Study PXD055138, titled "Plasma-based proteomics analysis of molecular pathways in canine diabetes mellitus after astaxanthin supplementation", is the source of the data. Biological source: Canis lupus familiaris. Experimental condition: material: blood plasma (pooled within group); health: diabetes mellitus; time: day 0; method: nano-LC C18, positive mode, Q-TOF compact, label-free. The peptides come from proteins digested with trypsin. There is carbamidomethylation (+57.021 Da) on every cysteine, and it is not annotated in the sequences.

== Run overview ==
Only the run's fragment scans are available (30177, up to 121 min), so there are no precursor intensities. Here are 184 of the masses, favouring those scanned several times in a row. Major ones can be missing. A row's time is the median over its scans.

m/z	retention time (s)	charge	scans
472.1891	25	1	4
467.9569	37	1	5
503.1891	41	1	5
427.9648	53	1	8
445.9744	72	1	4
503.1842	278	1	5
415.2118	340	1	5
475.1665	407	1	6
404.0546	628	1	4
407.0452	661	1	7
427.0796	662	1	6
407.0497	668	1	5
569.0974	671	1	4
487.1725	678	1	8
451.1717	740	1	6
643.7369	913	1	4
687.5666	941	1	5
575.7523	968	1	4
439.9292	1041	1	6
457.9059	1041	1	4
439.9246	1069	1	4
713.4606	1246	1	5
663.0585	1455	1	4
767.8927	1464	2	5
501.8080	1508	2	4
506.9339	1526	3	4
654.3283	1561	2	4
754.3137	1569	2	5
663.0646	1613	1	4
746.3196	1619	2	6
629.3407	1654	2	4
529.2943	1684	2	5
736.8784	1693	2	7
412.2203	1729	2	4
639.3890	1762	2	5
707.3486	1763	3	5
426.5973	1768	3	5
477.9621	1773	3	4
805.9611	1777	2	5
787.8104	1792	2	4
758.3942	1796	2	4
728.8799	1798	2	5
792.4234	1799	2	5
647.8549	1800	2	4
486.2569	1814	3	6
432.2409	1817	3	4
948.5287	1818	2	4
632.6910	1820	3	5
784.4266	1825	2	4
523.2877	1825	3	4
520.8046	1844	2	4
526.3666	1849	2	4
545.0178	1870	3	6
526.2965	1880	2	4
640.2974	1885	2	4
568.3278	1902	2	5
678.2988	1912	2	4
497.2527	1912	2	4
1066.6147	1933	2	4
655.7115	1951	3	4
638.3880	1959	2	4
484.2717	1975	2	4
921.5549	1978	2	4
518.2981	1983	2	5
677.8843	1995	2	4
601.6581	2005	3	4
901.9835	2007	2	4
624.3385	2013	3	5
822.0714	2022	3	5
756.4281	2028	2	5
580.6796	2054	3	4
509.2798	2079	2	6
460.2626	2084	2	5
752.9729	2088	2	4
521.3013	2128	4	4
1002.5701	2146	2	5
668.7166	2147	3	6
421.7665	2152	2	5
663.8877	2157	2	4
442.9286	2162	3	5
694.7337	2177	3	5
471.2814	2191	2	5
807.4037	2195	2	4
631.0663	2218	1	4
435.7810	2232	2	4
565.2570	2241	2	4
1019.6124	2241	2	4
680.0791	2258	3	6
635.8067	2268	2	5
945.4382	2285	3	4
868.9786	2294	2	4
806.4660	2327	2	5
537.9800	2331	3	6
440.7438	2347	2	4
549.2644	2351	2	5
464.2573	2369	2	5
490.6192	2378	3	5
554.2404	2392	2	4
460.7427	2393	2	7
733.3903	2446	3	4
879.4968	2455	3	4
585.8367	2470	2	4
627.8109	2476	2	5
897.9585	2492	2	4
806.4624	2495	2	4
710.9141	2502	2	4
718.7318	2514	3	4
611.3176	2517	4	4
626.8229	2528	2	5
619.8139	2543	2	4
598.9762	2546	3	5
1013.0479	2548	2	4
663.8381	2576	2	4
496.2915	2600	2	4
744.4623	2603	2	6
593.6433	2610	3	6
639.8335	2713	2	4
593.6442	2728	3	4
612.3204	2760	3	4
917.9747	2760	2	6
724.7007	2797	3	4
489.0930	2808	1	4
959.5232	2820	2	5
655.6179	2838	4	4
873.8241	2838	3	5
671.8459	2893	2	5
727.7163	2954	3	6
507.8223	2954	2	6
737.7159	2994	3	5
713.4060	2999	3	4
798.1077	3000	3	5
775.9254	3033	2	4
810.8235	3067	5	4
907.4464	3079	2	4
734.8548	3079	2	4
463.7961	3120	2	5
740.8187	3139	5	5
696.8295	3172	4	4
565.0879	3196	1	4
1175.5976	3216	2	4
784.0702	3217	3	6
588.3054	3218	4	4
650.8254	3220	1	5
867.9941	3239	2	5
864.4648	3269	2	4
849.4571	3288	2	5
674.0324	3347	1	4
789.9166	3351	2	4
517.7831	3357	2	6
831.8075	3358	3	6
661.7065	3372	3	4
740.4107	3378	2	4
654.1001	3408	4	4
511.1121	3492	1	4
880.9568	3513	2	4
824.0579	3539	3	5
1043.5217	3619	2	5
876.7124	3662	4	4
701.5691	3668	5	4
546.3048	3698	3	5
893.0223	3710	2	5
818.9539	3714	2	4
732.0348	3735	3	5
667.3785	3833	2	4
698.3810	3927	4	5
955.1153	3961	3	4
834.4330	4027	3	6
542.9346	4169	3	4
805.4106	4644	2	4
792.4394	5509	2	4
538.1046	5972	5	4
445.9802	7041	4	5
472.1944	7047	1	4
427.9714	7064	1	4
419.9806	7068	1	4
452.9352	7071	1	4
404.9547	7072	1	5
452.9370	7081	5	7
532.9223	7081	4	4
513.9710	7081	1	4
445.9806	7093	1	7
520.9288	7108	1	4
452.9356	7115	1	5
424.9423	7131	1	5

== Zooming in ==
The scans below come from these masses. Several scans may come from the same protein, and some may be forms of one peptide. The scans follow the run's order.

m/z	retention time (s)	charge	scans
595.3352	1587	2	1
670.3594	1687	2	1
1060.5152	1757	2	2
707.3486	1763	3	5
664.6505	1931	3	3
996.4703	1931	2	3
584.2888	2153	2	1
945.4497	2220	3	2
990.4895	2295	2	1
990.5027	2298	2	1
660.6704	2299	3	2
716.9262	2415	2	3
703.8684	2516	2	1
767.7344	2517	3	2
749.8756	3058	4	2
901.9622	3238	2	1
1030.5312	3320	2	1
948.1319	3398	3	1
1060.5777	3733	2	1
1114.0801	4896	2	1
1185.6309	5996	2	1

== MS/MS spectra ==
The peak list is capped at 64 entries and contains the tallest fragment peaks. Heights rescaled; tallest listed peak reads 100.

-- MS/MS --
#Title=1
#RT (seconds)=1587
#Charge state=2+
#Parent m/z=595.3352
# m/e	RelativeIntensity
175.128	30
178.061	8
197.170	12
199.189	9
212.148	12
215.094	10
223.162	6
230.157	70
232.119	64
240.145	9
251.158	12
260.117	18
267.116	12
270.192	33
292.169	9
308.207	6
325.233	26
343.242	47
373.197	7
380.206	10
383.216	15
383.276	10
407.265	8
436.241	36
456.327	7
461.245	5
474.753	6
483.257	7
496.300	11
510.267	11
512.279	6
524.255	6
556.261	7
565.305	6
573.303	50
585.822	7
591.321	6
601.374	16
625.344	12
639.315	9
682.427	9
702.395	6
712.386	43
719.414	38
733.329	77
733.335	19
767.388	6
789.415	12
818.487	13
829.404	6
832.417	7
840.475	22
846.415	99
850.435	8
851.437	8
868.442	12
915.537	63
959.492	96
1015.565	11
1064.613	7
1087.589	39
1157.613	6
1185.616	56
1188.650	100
Ion assignments: precursor at 1188.650, y(7) at 846.415, y(8) at 959.492, y(6) at 733.329, b(2) at 230.157, y(5) at 573.303, b(3) at 343.242, y(9) at 1087.589, y(4) at 436.241, y(1) at 175.128, b(3)-H2O at 325.233, b(2)-H2O at 212.148, b(8)-NH3 M+1 at 851.437, b(8)-NH3 at 850.435, b(4) at 456.327, precursor-H2O++ at 585.822, y(5)-NH3 at 556.261, y(7)-NH3 at 829.404
Peptide: TKLLCHGGFR isolated at M+1 [99%]

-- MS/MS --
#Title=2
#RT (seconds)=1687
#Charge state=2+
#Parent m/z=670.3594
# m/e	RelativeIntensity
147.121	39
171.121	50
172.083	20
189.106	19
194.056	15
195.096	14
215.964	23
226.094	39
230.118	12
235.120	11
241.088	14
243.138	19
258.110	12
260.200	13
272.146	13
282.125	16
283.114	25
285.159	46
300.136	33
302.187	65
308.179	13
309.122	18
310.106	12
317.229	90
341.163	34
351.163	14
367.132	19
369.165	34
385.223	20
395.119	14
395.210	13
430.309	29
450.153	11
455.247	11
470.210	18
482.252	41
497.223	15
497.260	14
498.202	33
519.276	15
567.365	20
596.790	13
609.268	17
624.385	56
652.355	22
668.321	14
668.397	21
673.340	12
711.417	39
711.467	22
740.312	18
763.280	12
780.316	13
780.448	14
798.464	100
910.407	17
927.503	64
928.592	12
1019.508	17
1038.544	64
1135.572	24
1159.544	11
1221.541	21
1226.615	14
Ion assignments: y(8) at 798.464, y(3) at 317.229, y(9) at 927.503, y(10)-NH3 at 1038.544, y(6) at 624.385, b(2) at 171.121, b(3) at 285.159, y(7) at 711.417, GNQ internal at 300.136, y(4) at 430.309, y(5) at 567.365, b(9) at 910.407, SGH internal at 282.125, y(10)-H2O++ at 519.276, y(8)-H2O at 780.448, y(12) at 1226.615, b(4)-H2O at 395.210, GHI internal at 308.179, y(2) at 260.200, y(9)-H2O++ at 455.247
Peptide: LGNQESSGHIGLK [99%]

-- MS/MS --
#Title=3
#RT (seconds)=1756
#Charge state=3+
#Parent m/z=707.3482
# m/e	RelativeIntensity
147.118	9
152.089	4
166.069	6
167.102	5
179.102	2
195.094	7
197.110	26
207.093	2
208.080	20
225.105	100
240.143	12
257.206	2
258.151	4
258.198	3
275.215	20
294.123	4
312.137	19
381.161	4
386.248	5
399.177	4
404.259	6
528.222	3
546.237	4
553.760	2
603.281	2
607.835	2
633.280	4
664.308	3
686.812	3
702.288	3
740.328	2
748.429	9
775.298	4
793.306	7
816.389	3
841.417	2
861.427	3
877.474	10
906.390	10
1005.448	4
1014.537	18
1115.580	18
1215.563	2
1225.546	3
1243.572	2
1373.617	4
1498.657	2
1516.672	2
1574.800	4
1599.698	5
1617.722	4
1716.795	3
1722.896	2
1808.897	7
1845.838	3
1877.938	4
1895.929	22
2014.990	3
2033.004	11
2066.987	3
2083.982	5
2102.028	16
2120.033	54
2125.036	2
Ion assignments: b(2) at 225.105, precursor at 2120.033, a(2) at 197.110, y(17) at 1895.929, y(2) at 275.215, b(3) at 312.137, y(10) at 1115.580, y(9) at 1014.537, EK-H2O internal at 240.143, y(18) at 2033.004, y(8) at 877.474, b(8) at 906.390, y(1) at 147.118, y(7) at 748.429, y(16) at 1808.897, b(7) at 793.306, y(3) at 404.259, b(15)-H2O at 1599.698, y(3)-H2O at 386.248, b(4)-H2O at 381.161, y(14) at 1574.800, b(4) at 399.177, b(9) at 1005.448, b(3)-H2O at 294.123, b(5) at 546.237, b(6) at 633.280, y(17)-H2O at 1877.938, b(7)-H2O at 775.298, EK internal at 258.151, b(15) at 1617.722, b(5)-H2O at 528.222, y(18)-H2O at 2014.990, b(17) at 1845.838, b(11)-H2O at 1225.546, b(16) at 1716.795, b(12)++ at 686.812, y(15)++ at 861.427, b(10)++ at 553.760, y(11)++ at 607.835, b(14) at 1516.672, b(11) at 1243.572, b(2)-H2O at 207.093, b(14)-H2O at 1498.657, y(2)-H2O at 257.206, a(11) at 1215.563
Peptide: SHSSFSCLVTHEGSTVEKK [99%]

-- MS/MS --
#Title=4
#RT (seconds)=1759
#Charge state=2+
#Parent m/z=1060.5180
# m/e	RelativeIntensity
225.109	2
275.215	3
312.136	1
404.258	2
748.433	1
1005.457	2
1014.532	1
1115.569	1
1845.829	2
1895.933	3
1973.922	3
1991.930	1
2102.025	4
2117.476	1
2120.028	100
Same neutral mass as scan 3, in a different charge state and at about the same time. The peaks in common include that scan's b(9), b(17), y(2), y(3), y(7), y(9), y(10) and y(17).
Ion assignments: precursor at 2120.028, b(18) at 1973.922, y(17) at 1895.933, y(2) at 275.215, b(9) at 1005.457, b(17) at 1845.829, y(3) at 404.258, y(7) at 748.433, b(3) at 312.136, y(10) at 1115.569, y(9) at 1014.532
Peptide: SHSSFSCLVTHEGSTVEKK [90%]

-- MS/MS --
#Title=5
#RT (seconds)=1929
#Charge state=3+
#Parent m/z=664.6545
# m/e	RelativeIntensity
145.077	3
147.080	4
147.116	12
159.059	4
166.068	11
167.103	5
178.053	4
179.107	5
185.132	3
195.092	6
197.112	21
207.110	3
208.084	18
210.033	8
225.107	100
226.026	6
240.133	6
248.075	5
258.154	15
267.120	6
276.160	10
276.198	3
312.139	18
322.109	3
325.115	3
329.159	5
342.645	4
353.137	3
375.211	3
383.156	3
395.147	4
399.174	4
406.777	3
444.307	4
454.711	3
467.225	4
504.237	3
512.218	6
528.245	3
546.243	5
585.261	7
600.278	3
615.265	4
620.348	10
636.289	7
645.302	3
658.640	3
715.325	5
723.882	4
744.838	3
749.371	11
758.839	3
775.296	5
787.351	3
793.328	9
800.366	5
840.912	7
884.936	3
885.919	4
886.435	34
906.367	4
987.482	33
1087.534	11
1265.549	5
Compared with scan 4, this peptide measures about 128.08 Da lighter. Recurring here: scan 4's b(3). Moved by the same mass: that scan's y(7) to 620.348 (y(6) here), y(9) to 886.435 (y(8) here), y(10) to 987.482 (y(9) here).
Ion assignments: b(2) at 225.107, y(8) at 886.435, y(9) at 987.482, a(2) at 197.112, b(3) at 312.139, y(2)-H2O at 258.154, y(1) at 147.116, y(7) at 749.371, y(2) at 276.160, y(6) at 620.348, b(7) at 793.328, y(15)++ at 840.912, b(13)++ at 715.325, SC internal at 248.075, y(3)-H2O++ at 179.107, b(15)-H2O++ at 800.366, b(7)-H2O at 775.296, b(5) at 546.243, b(4) at 399.174, b(8) at 906.367, y(13)++ at 723.882, b(6)-H2O at 615.265, FSC internal at 395.147, y(3) at 375.211, b(14)++ at 758.839, b(5)-H2O at 528.245, precursor-H2O+++ at 658.640
Peptide: SHSSFSCLVTHEGSTVEK [99%]

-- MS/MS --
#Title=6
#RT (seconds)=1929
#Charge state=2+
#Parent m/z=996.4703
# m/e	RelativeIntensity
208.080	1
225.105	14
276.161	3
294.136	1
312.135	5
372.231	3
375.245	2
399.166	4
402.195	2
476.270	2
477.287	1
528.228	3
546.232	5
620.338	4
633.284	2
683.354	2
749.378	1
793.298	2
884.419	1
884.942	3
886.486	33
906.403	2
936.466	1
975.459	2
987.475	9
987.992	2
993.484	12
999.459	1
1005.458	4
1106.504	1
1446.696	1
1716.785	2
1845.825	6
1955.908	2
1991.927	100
The same neutral mass as scan 5, in a different charge state and at about the same time. Shared peaks include scan 5's b(2), b(3), b(4), b(5), y(2), y(6), y(7) and y(9).
Ion assignments: precursor at 1991.927, b(2) at 225.105, y(9) at 987.475, b(17) at 1845.825, b(5) at 546.232, b(3) at 312.135, b(9) at 1005.458, y(6) at 620.338, b(4) at 399.166, b(5)-H2O at 528.228, y(2) at 276.161, b(8) at 906.403, precursor-NH3++ at 987.992, b(6) at 633.284, y(4) at 476.270, b(16) at 1716.785, b(7) at 793.298, y(16)++ at 884.419, b(10) at 1106.504, y(13) at 1446.696, y(7) at 749.378
Peptide: SHSSFSCLVTHEGSTVEK [99%]

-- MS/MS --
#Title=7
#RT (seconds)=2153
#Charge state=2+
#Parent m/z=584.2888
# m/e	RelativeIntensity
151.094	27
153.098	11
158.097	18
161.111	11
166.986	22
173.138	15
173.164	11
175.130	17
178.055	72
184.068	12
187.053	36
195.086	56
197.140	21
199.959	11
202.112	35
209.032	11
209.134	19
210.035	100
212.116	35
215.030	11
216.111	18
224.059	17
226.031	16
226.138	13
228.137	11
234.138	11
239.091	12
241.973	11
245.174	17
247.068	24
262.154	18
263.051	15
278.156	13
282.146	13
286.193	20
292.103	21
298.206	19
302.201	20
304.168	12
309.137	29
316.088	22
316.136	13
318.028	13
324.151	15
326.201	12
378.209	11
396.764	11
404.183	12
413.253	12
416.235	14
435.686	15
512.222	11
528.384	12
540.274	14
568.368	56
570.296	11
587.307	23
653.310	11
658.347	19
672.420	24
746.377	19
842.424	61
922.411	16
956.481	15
Ion assignments: y(7) at 842.424, y(4) at 587.307, y(5) at 658.347, y(1)-NH3 at 158.097, y(8) at 956.481, y(2) at 304.168
Peptide: NPNPSAPWER [90%]

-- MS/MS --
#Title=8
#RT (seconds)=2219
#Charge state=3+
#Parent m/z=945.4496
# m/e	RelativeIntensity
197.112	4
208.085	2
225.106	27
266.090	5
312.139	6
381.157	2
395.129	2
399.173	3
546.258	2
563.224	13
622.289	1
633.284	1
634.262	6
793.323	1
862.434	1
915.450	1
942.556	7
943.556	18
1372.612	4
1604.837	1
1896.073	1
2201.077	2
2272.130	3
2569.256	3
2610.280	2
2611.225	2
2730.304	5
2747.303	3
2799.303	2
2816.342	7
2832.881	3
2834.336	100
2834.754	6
Relative to scan 3, this peptide measures about 714.30 Da heavier. Shared peaks include that scan's b(2), b(3), b(4), b(6) and b(7). Shifted by that mass: that scan's y(17) to 2610.280 (y(24) here), y(18) to 2747.303 (y(25) here).
Ion assignments: precursor at 2834.336, b(2) at 225.106, y(5) at 563.224, y(6) at 634.262, b(3) at 312.139, y(25)-NH3 at 2730.304, y(2) at 266.090, b(12) at 1372.612, a(2) at 197.112, b(21) at 2272.130, b(24) at 2569.256, b(4) at 399.173, y(25) at 2747.303, y(3) at 395.129, b(20) at 2201.077, b(5) at 546.258, y(24) at 2610.280, b(4)-H2O at 381.157, b(7) at 793.323, b(11)++ at 622.289, b(6) at 633.284, y(17)++ at 915.450
Peptide: SHSSFSCLVTHEGSTVEKKVAPAECS [99%]

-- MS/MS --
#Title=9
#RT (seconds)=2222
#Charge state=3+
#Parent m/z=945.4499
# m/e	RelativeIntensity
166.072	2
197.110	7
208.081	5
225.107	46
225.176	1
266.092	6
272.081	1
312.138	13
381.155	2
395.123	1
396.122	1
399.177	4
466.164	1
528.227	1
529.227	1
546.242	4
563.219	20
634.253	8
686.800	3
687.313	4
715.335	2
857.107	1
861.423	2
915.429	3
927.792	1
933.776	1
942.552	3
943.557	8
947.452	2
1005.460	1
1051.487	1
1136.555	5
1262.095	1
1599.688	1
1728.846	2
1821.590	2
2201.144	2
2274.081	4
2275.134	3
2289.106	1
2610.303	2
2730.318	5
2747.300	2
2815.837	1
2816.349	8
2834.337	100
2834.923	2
Same precursor as scan 8 and at about the same time. Recurring here: scan 8's b(4), y(2), y(3), y(5), y(6), y(17)++, y(24) and y(25).
Ion assignments: precursor at 2834.337, b(2) at 225.107, y(5) at 563.219, b(3) at 312.138, y(6) at 634.253, a(2) at 197.110, y(2) at 266.092, y(25)-NH3 at 2730.318, b(21)++ at 1136.555, b(5) at 546.242, b(4) at 399.177, b(12)++ M+1 at 687.313, b(12)++ at 686.800, y(17)++ at 915.429, y(24) at 2610.303, y(25) at 2747.300, y(16) at 1728.846, b(4)-H2O at 381.155, b(20) at 2201.144, y(8) at 861.423, b(13)++ at 715.335, y(4) at 466.164, b(9) at 1005.460, y(23)++ at 1262.095, y(21) at 2289.106, b(5)-H2O at 528.227, b(15)-H2O at 1599.688, b(19)++ at 1051.487, y(3) at 395.123
Peptide: SHSSFSCLVTHEGSTVEKKVAPAECS [99%]

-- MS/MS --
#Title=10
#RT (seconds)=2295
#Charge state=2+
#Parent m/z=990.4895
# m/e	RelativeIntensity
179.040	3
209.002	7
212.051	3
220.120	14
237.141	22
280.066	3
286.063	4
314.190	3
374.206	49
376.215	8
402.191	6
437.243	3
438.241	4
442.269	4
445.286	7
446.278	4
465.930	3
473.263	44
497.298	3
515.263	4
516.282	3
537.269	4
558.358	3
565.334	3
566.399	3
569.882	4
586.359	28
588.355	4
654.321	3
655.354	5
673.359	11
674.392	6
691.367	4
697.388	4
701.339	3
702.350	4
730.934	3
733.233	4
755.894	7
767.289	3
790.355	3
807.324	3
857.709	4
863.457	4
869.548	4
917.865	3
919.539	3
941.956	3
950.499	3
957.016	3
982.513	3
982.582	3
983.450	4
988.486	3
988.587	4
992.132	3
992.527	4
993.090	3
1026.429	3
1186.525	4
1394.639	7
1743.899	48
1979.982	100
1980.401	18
Ion assignments: b(3) at 374.206, y(15) at 1743.899, b(4) at 473.263, b(5) at 586.359, b(2) at 237.141, y(12) at 1394.639, b(6)-H2O at 655.354, y(15)-H2O++ at 863.457, a(5) at 558.358, y(11)++ at 654.321
Peptide: VHHVLSPEGTEACFQLR [90%]

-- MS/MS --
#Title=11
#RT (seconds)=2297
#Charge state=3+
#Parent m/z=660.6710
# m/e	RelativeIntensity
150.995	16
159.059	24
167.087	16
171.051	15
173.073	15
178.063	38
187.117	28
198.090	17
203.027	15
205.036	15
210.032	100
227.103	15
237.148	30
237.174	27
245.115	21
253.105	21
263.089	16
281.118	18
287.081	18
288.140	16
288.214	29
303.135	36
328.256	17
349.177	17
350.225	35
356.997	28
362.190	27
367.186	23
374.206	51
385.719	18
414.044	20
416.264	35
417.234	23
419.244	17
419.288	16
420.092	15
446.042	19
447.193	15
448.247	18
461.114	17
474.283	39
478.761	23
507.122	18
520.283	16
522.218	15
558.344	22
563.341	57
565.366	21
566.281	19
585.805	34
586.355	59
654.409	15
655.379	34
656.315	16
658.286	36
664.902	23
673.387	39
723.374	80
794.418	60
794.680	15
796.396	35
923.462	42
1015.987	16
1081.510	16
Ion assignments: y(5) at 723.374, y(6) at 794.418, b(5) at 586.355, y(4) at 563.341, b(3) at 374.206, y(7) at 923.462, b(6) at 673.387, y(3) at 416.264, HVL internal at 350.225, b(6)-H2O at 655.379, y(2) at 288.214, y(5)++ at 362.190, b(9)++ at 478.761, b(7)++ at 385.719, b(10)-H2O++ at 520.283, y(9) at 1081.510
Peptide: VHHVLSPEGTEACFQLR [99%]

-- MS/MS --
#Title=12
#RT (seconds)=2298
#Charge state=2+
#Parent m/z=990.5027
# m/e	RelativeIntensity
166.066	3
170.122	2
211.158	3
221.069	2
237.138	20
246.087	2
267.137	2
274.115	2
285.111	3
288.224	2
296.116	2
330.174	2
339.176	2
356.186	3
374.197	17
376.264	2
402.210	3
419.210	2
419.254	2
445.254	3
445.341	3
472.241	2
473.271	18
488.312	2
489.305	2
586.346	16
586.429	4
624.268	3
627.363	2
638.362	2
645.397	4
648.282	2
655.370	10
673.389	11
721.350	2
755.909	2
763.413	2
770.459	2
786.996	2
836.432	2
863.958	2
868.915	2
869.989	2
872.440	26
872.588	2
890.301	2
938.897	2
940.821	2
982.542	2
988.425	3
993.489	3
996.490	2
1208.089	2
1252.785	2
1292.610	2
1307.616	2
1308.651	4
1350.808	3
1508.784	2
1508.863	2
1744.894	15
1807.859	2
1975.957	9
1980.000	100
Same neutral mass as scan 11, in a different charge state and at about the same time. The peaks in common include that scan's b(3), b(5) and b(6).
Ion assignments: precursor at 1980.000, y(15)++ at 872.440, b(2) at 237.138, b(4) at 473.271, b(3) at 374.197, b(5) at 586.346, b(6) at 673.389, b(6)-H2O at 655.370, a(6) at 645.397, b(3)-H2O at 356.186, y(11) at 1307.616, b(7) at 770.459
Peptide: VHHVLSPEGTEACFQLR [90%]

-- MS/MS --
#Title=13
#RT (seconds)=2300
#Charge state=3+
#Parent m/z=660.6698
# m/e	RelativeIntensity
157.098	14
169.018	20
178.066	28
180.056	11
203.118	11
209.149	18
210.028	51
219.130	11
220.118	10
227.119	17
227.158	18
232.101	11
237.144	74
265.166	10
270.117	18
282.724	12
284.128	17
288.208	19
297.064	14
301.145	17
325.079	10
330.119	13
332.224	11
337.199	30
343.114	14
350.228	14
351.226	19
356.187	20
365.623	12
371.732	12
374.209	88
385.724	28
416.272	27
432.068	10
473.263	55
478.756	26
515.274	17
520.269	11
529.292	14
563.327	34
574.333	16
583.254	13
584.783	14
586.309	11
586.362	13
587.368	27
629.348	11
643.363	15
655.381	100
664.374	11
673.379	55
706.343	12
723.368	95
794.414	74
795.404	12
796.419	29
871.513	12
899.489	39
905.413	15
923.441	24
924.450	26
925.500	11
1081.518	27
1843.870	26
The same neutral mass as scan 12, at another charge and at about the same time. Shared peaks include that scan's b(2), b(4) and b(6).
Ion assignments: b(6)-H2O at 655.381, y(5) at 723.368, b(3) at 374.209, b(2) at 237.144, y(6) at 794.414, b(4) at 473.263, b(6) at 673.379, b(8) at 899.489, y(4) at 563.327, b(6)++ at 337.199, b(7)++ at 385.724, y(9) at 1081.518, y(3) at 416.272, y(7) M+1 at 924.450, b(9)++ at 478.756, y(7) at 923.441, b(3)-H2O at 356.187, y(2) at 288.208, a(2) at 209.149, PEG internal at 284.128, y(7)-H2O at 905.413, HVL internal at 350.228, b(10)++ at 529.292, b(11)-H2O++ at 584.783, b(5) at 586.362, y(14)-NH3++ at 795.404, y(5)-NH3 at 706.343, b(2)-H2O at 219.130, b(10)-H2O++ at 520.269
Peptide: VHHVLSPEGTEACFQLR [99%]

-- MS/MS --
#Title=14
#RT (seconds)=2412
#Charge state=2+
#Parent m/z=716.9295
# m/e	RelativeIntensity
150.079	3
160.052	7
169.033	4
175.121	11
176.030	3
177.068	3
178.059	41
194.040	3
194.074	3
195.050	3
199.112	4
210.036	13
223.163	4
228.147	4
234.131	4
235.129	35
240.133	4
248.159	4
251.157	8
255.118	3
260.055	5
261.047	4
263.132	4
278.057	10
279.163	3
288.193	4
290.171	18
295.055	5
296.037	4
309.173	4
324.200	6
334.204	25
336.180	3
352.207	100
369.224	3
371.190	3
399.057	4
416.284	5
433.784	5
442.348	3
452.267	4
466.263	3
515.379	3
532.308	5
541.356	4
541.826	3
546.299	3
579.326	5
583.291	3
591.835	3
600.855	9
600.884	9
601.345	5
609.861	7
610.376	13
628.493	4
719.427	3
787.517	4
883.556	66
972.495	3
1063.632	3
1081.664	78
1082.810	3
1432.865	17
Ion assignments: b(3) at 352.207, y(10) at 1081.664, y(8) at 883.556, b(3)-H2O at 334.204, precursor at 1432.865, y(1) at 175.121, y(11)-H2O++ at 600.855, LH internal at 251.157, y(11)++ at 609.861, a(3) at 324.200, y(3) at 416.284, y(11)-NH3++ at 601.345, b(5)-H2O at 532.308, LH-CO internal at 223.163, PT internal at 199.112, PGTL internal at 369.224, y(10)-H2O at 1063.632
Peptide: TLHPTPGTLVQLR [90%]

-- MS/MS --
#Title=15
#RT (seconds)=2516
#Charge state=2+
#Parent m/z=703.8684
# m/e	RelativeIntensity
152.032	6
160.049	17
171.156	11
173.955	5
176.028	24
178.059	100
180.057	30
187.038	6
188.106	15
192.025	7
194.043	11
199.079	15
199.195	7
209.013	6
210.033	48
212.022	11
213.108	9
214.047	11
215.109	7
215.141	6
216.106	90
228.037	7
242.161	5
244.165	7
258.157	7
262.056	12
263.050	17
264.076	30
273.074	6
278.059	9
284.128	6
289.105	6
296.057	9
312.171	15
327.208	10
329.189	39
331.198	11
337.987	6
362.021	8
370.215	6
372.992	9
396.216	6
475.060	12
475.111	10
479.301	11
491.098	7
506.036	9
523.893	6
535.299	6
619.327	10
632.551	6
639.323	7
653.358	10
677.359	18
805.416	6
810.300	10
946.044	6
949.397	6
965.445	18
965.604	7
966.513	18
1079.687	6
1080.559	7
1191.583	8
Ion assignments: y(9) at 965.445, y(7) at 677.359, a(2) at 188.106, y(3) at 331.198, y(2) at 244.165, y(8) at 805.416
Peptide: SQLICQAAGFSPK [99%]

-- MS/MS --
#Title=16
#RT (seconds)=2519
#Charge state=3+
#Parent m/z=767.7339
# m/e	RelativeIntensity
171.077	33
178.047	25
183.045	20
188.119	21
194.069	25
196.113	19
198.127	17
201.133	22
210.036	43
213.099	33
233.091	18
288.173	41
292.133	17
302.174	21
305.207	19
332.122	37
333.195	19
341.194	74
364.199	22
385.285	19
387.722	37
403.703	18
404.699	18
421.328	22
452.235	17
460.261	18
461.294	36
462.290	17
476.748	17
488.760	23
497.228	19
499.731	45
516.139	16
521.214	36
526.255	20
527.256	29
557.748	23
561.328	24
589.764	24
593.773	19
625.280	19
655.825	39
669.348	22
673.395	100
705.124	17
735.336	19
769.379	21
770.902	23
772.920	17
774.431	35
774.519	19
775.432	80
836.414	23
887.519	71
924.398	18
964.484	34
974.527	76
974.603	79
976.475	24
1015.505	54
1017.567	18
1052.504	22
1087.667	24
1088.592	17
Ion assignments: y(5) at 673.395, y(14)-NH3++ at 775.432, y(8) at 974.527, PDK internal at 341.194, y(7) at 887.519, b(12)-NH3++ at 655.825, y(6)++ at 387.722, y(3) at 461.294, y(6) at 774.431, b(9) at 964.484, b(18)-NH3++ at 976.475, y(9) at 1087.667, SYL internal at 364.199, y(11)++ at 669.348, SLT internal at 302.174, b(10)++ at 526.255, y(2) at 333.195, b(6) at 735.336, b(7)++ at 403.703, y(3) M+1 at 462.290
Peptide: QSNNKYAASSYLSLTPDKWK [90%]

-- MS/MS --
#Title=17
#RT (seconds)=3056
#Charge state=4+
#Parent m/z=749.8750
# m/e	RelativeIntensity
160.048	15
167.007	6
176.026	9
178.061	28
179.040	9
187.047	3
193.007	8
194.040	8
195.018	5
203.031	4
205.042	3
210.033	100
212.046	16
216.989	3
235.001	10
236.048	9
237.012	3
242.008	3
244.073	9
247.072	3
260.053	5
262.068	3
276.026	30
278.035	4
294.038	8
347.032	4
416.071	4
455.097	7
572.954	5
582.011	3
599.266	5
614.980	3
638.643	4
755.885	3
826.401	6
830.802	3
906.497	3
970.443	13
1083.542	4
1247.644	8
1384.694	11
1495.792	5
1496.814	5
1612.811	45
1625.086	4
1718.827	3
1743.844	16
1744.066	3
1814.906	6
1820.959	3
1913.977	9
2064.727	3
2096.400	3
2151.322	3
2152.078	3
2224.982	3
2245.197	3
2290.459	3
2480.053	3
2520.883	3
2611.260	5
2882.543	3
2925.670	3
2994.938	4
Ion assignments: b(14) at 1612.811, b(15) at 1743.844, y(9) at 970.443, b(12) at 1384.694, b(17) at 1913.977, b(11) at 1247.644, y(7) at 826.401, y(4) at 599.266, y(10) at 1083.542, b(17)+++ at 638.643, b(16)+++ at 614.980
Peptide: RSSSNPDRISFHLDMVALGSGGLYTCR [90%]

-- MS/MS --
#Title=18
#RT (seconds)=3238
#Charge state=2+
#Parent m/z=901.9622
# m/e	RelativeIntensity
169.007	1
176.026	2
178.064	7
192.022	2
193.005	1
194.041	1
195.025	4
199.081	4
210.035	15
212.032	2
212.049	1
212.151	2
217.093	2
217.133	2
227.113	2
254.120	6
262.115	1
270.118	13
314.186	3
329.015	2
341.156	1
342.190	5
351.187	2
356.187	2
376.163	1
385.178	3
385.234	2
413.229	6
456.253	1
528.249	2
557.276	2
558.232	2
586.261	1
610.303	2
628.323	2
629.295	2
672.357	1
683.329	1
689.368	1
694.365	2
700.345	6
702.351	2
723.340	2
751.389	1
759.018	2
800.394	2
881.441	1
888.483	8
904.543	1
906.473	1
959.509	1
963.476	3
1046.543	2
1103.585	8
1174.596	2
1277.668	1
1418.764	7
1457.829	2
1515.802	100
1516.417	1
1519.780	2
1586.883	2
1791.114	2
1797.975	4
Ion assignments: y(15) at 1515.802, b(3)-H2O at 270.118, y(11) at 1103.585, y(8) at 888.483, y(14) at 1418.764, APPF internal at 413.229, b(7) at 700.345, PPF internal at 342.190, b(2)-H2O at 199.081, b(4) at 385.178, b(6) at 629.295, y(12) at 1174.596, y(10) at 1046.543, y(16) at 1586.883, PPFAGS internal at 557.276, y(9) at 959.509
Peptide: DTAPPFAGSAPSSSLELR [90%]

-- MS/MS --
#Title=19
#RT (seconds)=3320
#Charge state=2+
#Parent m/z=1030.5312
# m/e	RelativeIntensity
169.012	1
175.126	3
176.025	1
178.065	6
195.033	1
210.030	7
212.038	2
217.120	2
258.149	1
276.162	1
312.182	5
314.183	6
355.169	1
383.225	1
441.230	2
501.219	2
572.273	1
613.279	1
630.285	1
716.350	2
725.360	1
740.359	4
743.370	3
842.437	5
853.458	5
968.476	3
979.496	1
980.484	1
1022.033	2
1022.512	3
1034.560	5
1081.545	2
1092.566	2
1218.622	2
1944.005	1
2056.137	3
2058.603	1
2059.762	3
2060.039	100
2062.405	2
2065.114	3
Ion assignments: precursor at 2060.039, y(2) at 312.182, b(8) at 842.437, y(7) at 853.458, y(6) at 740.359, y(8) at 968.476, b(7) at 743.370, y(1) at 175.126, y(10) at 1218.622, y(9) at 1081.545, y(3) at 441.230, b(10) at 1092.566, precursor-NH3++ at 1022.033, b(6) at 630.285, b(7)-H2O at 725.360, b(9) at 979.496, b(9) M+1 at 980.484, b(4)-H2O at 355.169, y(4) at 572.273, GVT internal at 258.149
Peptide: DGVTQELVHLDLPAMEHR [99%]

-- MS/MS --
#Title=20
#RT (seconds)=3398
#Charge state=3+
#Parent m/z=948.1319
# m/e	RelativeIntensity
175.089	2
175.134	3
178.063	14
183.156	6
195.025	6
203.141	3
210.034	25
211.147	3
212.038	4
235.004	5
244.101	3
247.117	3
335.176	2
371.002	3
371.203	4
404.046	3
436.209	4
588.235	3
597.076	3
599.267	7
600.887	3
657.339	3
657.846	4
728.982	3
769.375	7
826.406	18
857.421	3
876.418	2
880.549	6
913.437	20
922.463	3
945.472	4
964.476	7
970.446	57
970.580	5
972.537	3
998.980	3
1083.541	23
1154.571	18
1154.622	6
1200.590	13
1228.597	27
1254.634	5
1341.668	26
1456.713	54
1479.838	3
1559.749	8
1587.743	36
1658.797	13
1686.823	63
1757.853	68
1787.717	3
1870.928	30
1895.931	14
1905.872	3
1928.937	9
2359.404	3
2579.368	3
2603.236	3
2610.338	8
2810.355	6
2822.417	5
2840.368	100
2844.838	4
Ion assignments: precursor at 2840.368, b(16) at 1757.853, b(15) at 1686.823, y(9) at 970.446, b(13) at 1456.713, b(14) at 1587.743, b(17) at 1870.928, b(11) at 1228.597, b(12) at 1341.668, y(10) at 1083.541, y(8) at 913.437, y(7) at 826.406, y(11) at 1154.571, a(11) at 1200.590, a(15) at 1658.797, a(14) at 1559.749, b(18)++ at 964.476, y(4) at 599.267, y(6) at 769.375, y(3) at 436.209, b(8) at 857.421, b(19)-H2O++ at 998.980, b(3)-H2O at 244.101, b(6) at 588.235
Peptide: SSSNPDRISFHLDMVALGSGGLYTCR isolated at M+2 [99%]

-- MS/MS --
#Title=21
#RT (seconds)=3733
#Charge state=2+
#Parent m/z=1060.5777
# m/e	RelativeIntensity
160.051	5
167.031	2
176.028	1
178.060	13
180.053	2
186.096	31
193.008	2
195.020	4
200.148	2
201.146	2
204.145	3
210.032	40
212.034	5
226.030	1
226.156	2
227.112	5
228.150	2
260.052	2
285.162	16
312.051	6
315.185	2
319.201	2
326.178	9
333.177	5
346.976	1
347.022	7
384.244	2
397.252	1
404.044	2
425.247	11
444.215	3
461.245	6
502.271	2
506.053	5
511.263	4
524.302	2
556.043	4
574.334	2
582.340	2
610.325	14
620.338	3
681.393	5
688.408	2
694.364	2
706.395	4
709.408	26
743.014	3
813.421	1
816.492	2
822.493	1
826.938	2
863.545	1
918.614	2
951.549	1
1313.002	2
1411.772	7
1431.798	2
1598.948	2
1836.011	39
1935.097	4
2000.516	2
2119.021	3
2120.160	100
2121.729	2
Ion assignments: precursor at 2120.160, y(16) at 1836.011, b(2) at 186.096, b(7) at 709.408, b(3) at 285.162, b(6) at 610.325, VPEV internal at 425.247, VPE internal at 326.178, y(12) at 1411.772, y(4) at 461.245, y(3) at 333.177, y(17) at 1935.097, y(12)++ at 706.395, b(5) at 511.263, y(2) at 204.145, y(4)-NH3 at 444.215, y(5) at 574.334, a(6) at 582.340
Peptide: GQVPEVVPHITFELLQEGK [90%]

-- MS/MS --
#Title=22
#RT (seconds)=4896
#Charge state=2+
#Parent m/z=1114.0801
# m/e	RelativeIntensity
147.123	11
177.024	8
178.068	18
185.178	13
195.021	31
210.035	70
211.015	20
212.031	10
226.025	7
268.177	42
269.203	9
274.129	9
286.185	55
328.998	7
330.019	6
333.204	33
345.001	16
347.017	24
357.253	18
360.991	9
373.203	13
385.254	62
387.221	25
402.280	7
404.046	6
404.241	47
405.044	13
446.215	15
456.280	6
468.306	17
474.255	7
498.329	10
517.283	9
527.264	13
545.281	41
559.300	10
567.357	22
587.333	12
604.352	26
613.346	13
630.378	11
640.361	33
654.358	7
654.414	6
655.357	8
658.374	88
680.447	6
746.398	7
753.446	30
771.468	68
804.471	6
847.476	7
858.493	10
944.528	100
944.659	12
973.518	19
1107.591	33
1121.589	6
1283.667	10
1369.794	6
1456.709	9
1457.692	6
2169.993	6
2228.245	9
Ion assignments: y(9) at 944.528, b(6) at 658.374, b(7) at 771.468, b(4) at 385.254, b(3) at 286.185, y(3) at 404.241, b(3)-H2O at 268.177, b(5) at 545.281, b(6)-H2O at 640.361, y(2) at 333.204, y(10) at 1107.591, b(7)-H2O at 753.446, y(5) at 604.352, y(3)-NH3 at 387.221, b(9) at 973.518, a(4) at 357.253, LVC internal at 373.203, b(5)-H2O at 527.264, y(5)-NH3 at 587.333, a(6) at 630.378, b(8) at 858.493, b(11) at 1283.667, a(5) at 517.283, y(13) at 1456.709, CL internal at 274.129, y(8) at 847.476, TLVC internal at 474.255, y(13) M+1 at 1457.692
Peptide: ATLVCLISDFYPSGVTVAWK [90%]

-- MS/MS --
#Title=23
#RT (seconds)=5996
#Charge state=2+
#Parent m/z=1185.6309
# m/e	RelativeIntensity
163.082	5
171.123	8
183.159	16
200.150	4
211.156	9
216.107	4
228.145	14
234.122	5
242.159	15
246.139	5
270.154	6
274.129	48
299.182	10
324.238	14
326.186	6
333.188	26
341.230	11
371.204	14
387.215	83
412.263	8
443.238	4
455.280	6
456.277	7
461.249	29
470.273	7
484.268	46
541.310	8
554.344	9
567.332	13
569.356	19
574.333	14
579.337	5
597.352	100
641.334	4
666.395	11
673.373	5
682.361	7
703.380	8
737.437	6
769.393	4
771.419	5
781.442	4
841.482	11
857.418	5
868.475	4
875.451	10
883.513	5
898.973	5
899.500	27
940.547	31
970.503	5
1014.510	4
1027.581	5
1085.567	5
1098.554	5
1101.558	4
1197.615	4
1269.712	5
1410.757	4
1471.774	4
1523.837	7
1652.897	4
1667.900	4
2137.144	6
Ion assignments: b(5) at 597.352, b(3) at 387.215, b(2) at 274.129, b(4) at 484.268, b(8) at 940.547, y(5) at 461.249, y(9) at 899.500, y(4) at 333.188, a(5) at 569.356, LQ internal at 242.159, ELQ internal at 371.204, y(6) at 574.333, LPI internal at 324.238, PVELQ internal at 567.332, b(7) at 841.482, PVELQV internal at 666.395, LQV internal at 341.230, QVA internal at 299.182, PIPFV internal at 554.344, y(7) at 703.380, LQVA internal at 412.263, VELQ internal at 470.273, b(19) at 2137.144, PIPF internal at 455.280, b(9) at 1027.581, b(5)-H2O at 579.337, PFVSEL internal at 673.373, b(11) at 1269.712, y(5)-H2O at 443.238, y(11) at 1101.558, y(10) at 1014.510, b(13) at 1471.774, b(15) at 1667.900, y(12)-NH3 at 1197.615, y(3)-H2O at 216.107
Peptide: SWLPIPFVSELSDPVELQVAGS [99%]

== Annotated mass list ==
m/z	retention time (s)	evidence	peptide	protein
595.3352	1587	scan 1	TKLLCHGGFR isolated at M+1	A1BG
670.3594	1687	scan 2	LGNQESSGHIGLK	SERPINF2
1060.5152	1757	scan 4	SHSSFSCLVTHEGSTVEKK	Ig-like domain-containing protein (A0A8C0P0U2)
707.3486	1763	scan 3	SHSSFSCLVTHEGSTVEKK	Ig-like domain-containing protein (A0A8C0P0U2)
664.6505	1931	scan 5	SHSSFSCLVTHEGSTVEK	Ig-like domain-containing protein (A0A8C0P0U2)
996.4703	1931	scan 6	SHSSFSCLVTHEGSTVEK	Ig-like domain-containing protein (A0A8C0P0U2)
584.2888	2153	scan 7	NPNPSAPWER	SERPINF2
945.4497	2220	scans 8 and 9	SHSSFSCLVTHEGSTVEKKVAPAECS	Ig-like domain-containing protein (A0A8C0P0U2)
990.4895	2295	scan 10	VHHVLSPEGTEACFQLR	A1BG
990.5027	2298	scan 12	VHHVLSPEGTEACFQLR	A1BG
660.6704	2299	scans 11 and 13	VHHVLSPEGTEACFQLR	A1BG
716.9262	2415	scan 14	TLHPTPGTLVQLR	A1BG
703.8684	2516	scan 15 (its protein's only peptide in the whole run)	SQLICQAAGFSPK	Ig-like domain-containing protein (A0A8C0Q5S7) (rests on one peptide)
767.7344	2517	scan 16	QSNNKYAASSYLSLTPDKWK	Ig-like domain-containing protein (A0A8C0P0U2)
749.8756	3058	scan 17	RSSSNPDRISFHLDMVALGSGGLYTCR	A1BG
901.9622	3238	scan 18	DTAPPFAGSAPSSSLELR	A1BG
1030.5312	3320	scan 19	DGVTQELVHLDLPAMEHR	A1BG
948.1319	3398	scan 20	SSSNPDRISFHLDMVALGSGGLYTCR isolated at M+2	A1BG
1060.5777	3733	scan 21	GQVPEVVPHITFELLQEGK	A1BG
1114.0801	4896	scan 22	ATLVCLISDFYPSGVTVAWK	Ig-like domain-containing protein (A0A8C0P0U2)
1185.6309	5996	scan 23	SWLPIPFVSELSDPVELQVAGS	A1BG

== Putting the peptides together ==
- Scans 1, 10, 11, 12, 13, 14, 17, 18, 19, 20, 21 and 23: 9 peptides of Alpha-1-B glycoprotein (A1BG, A0A8I3MIF9). These scans cover residues 154-171, 229-238, 348-374, 410-422, 444-460, 476-493, 523-541 and 576-597 of its 597 residues.
- Scans 2 and 7: 2 peptides of Serpin family F member 2 (SERPINF2, A0A8I3P3Z6). These scans cover residues 116-128 and 499-508 of its 555 residues.
- Scans 3, 4, 5, 6, 8, 9, 16 and 22: 5 peptides of Ig-like domain-containing protein (A0A8C0P0U2). These scans cover residues 145-164 and 182-227 of its 227 residues.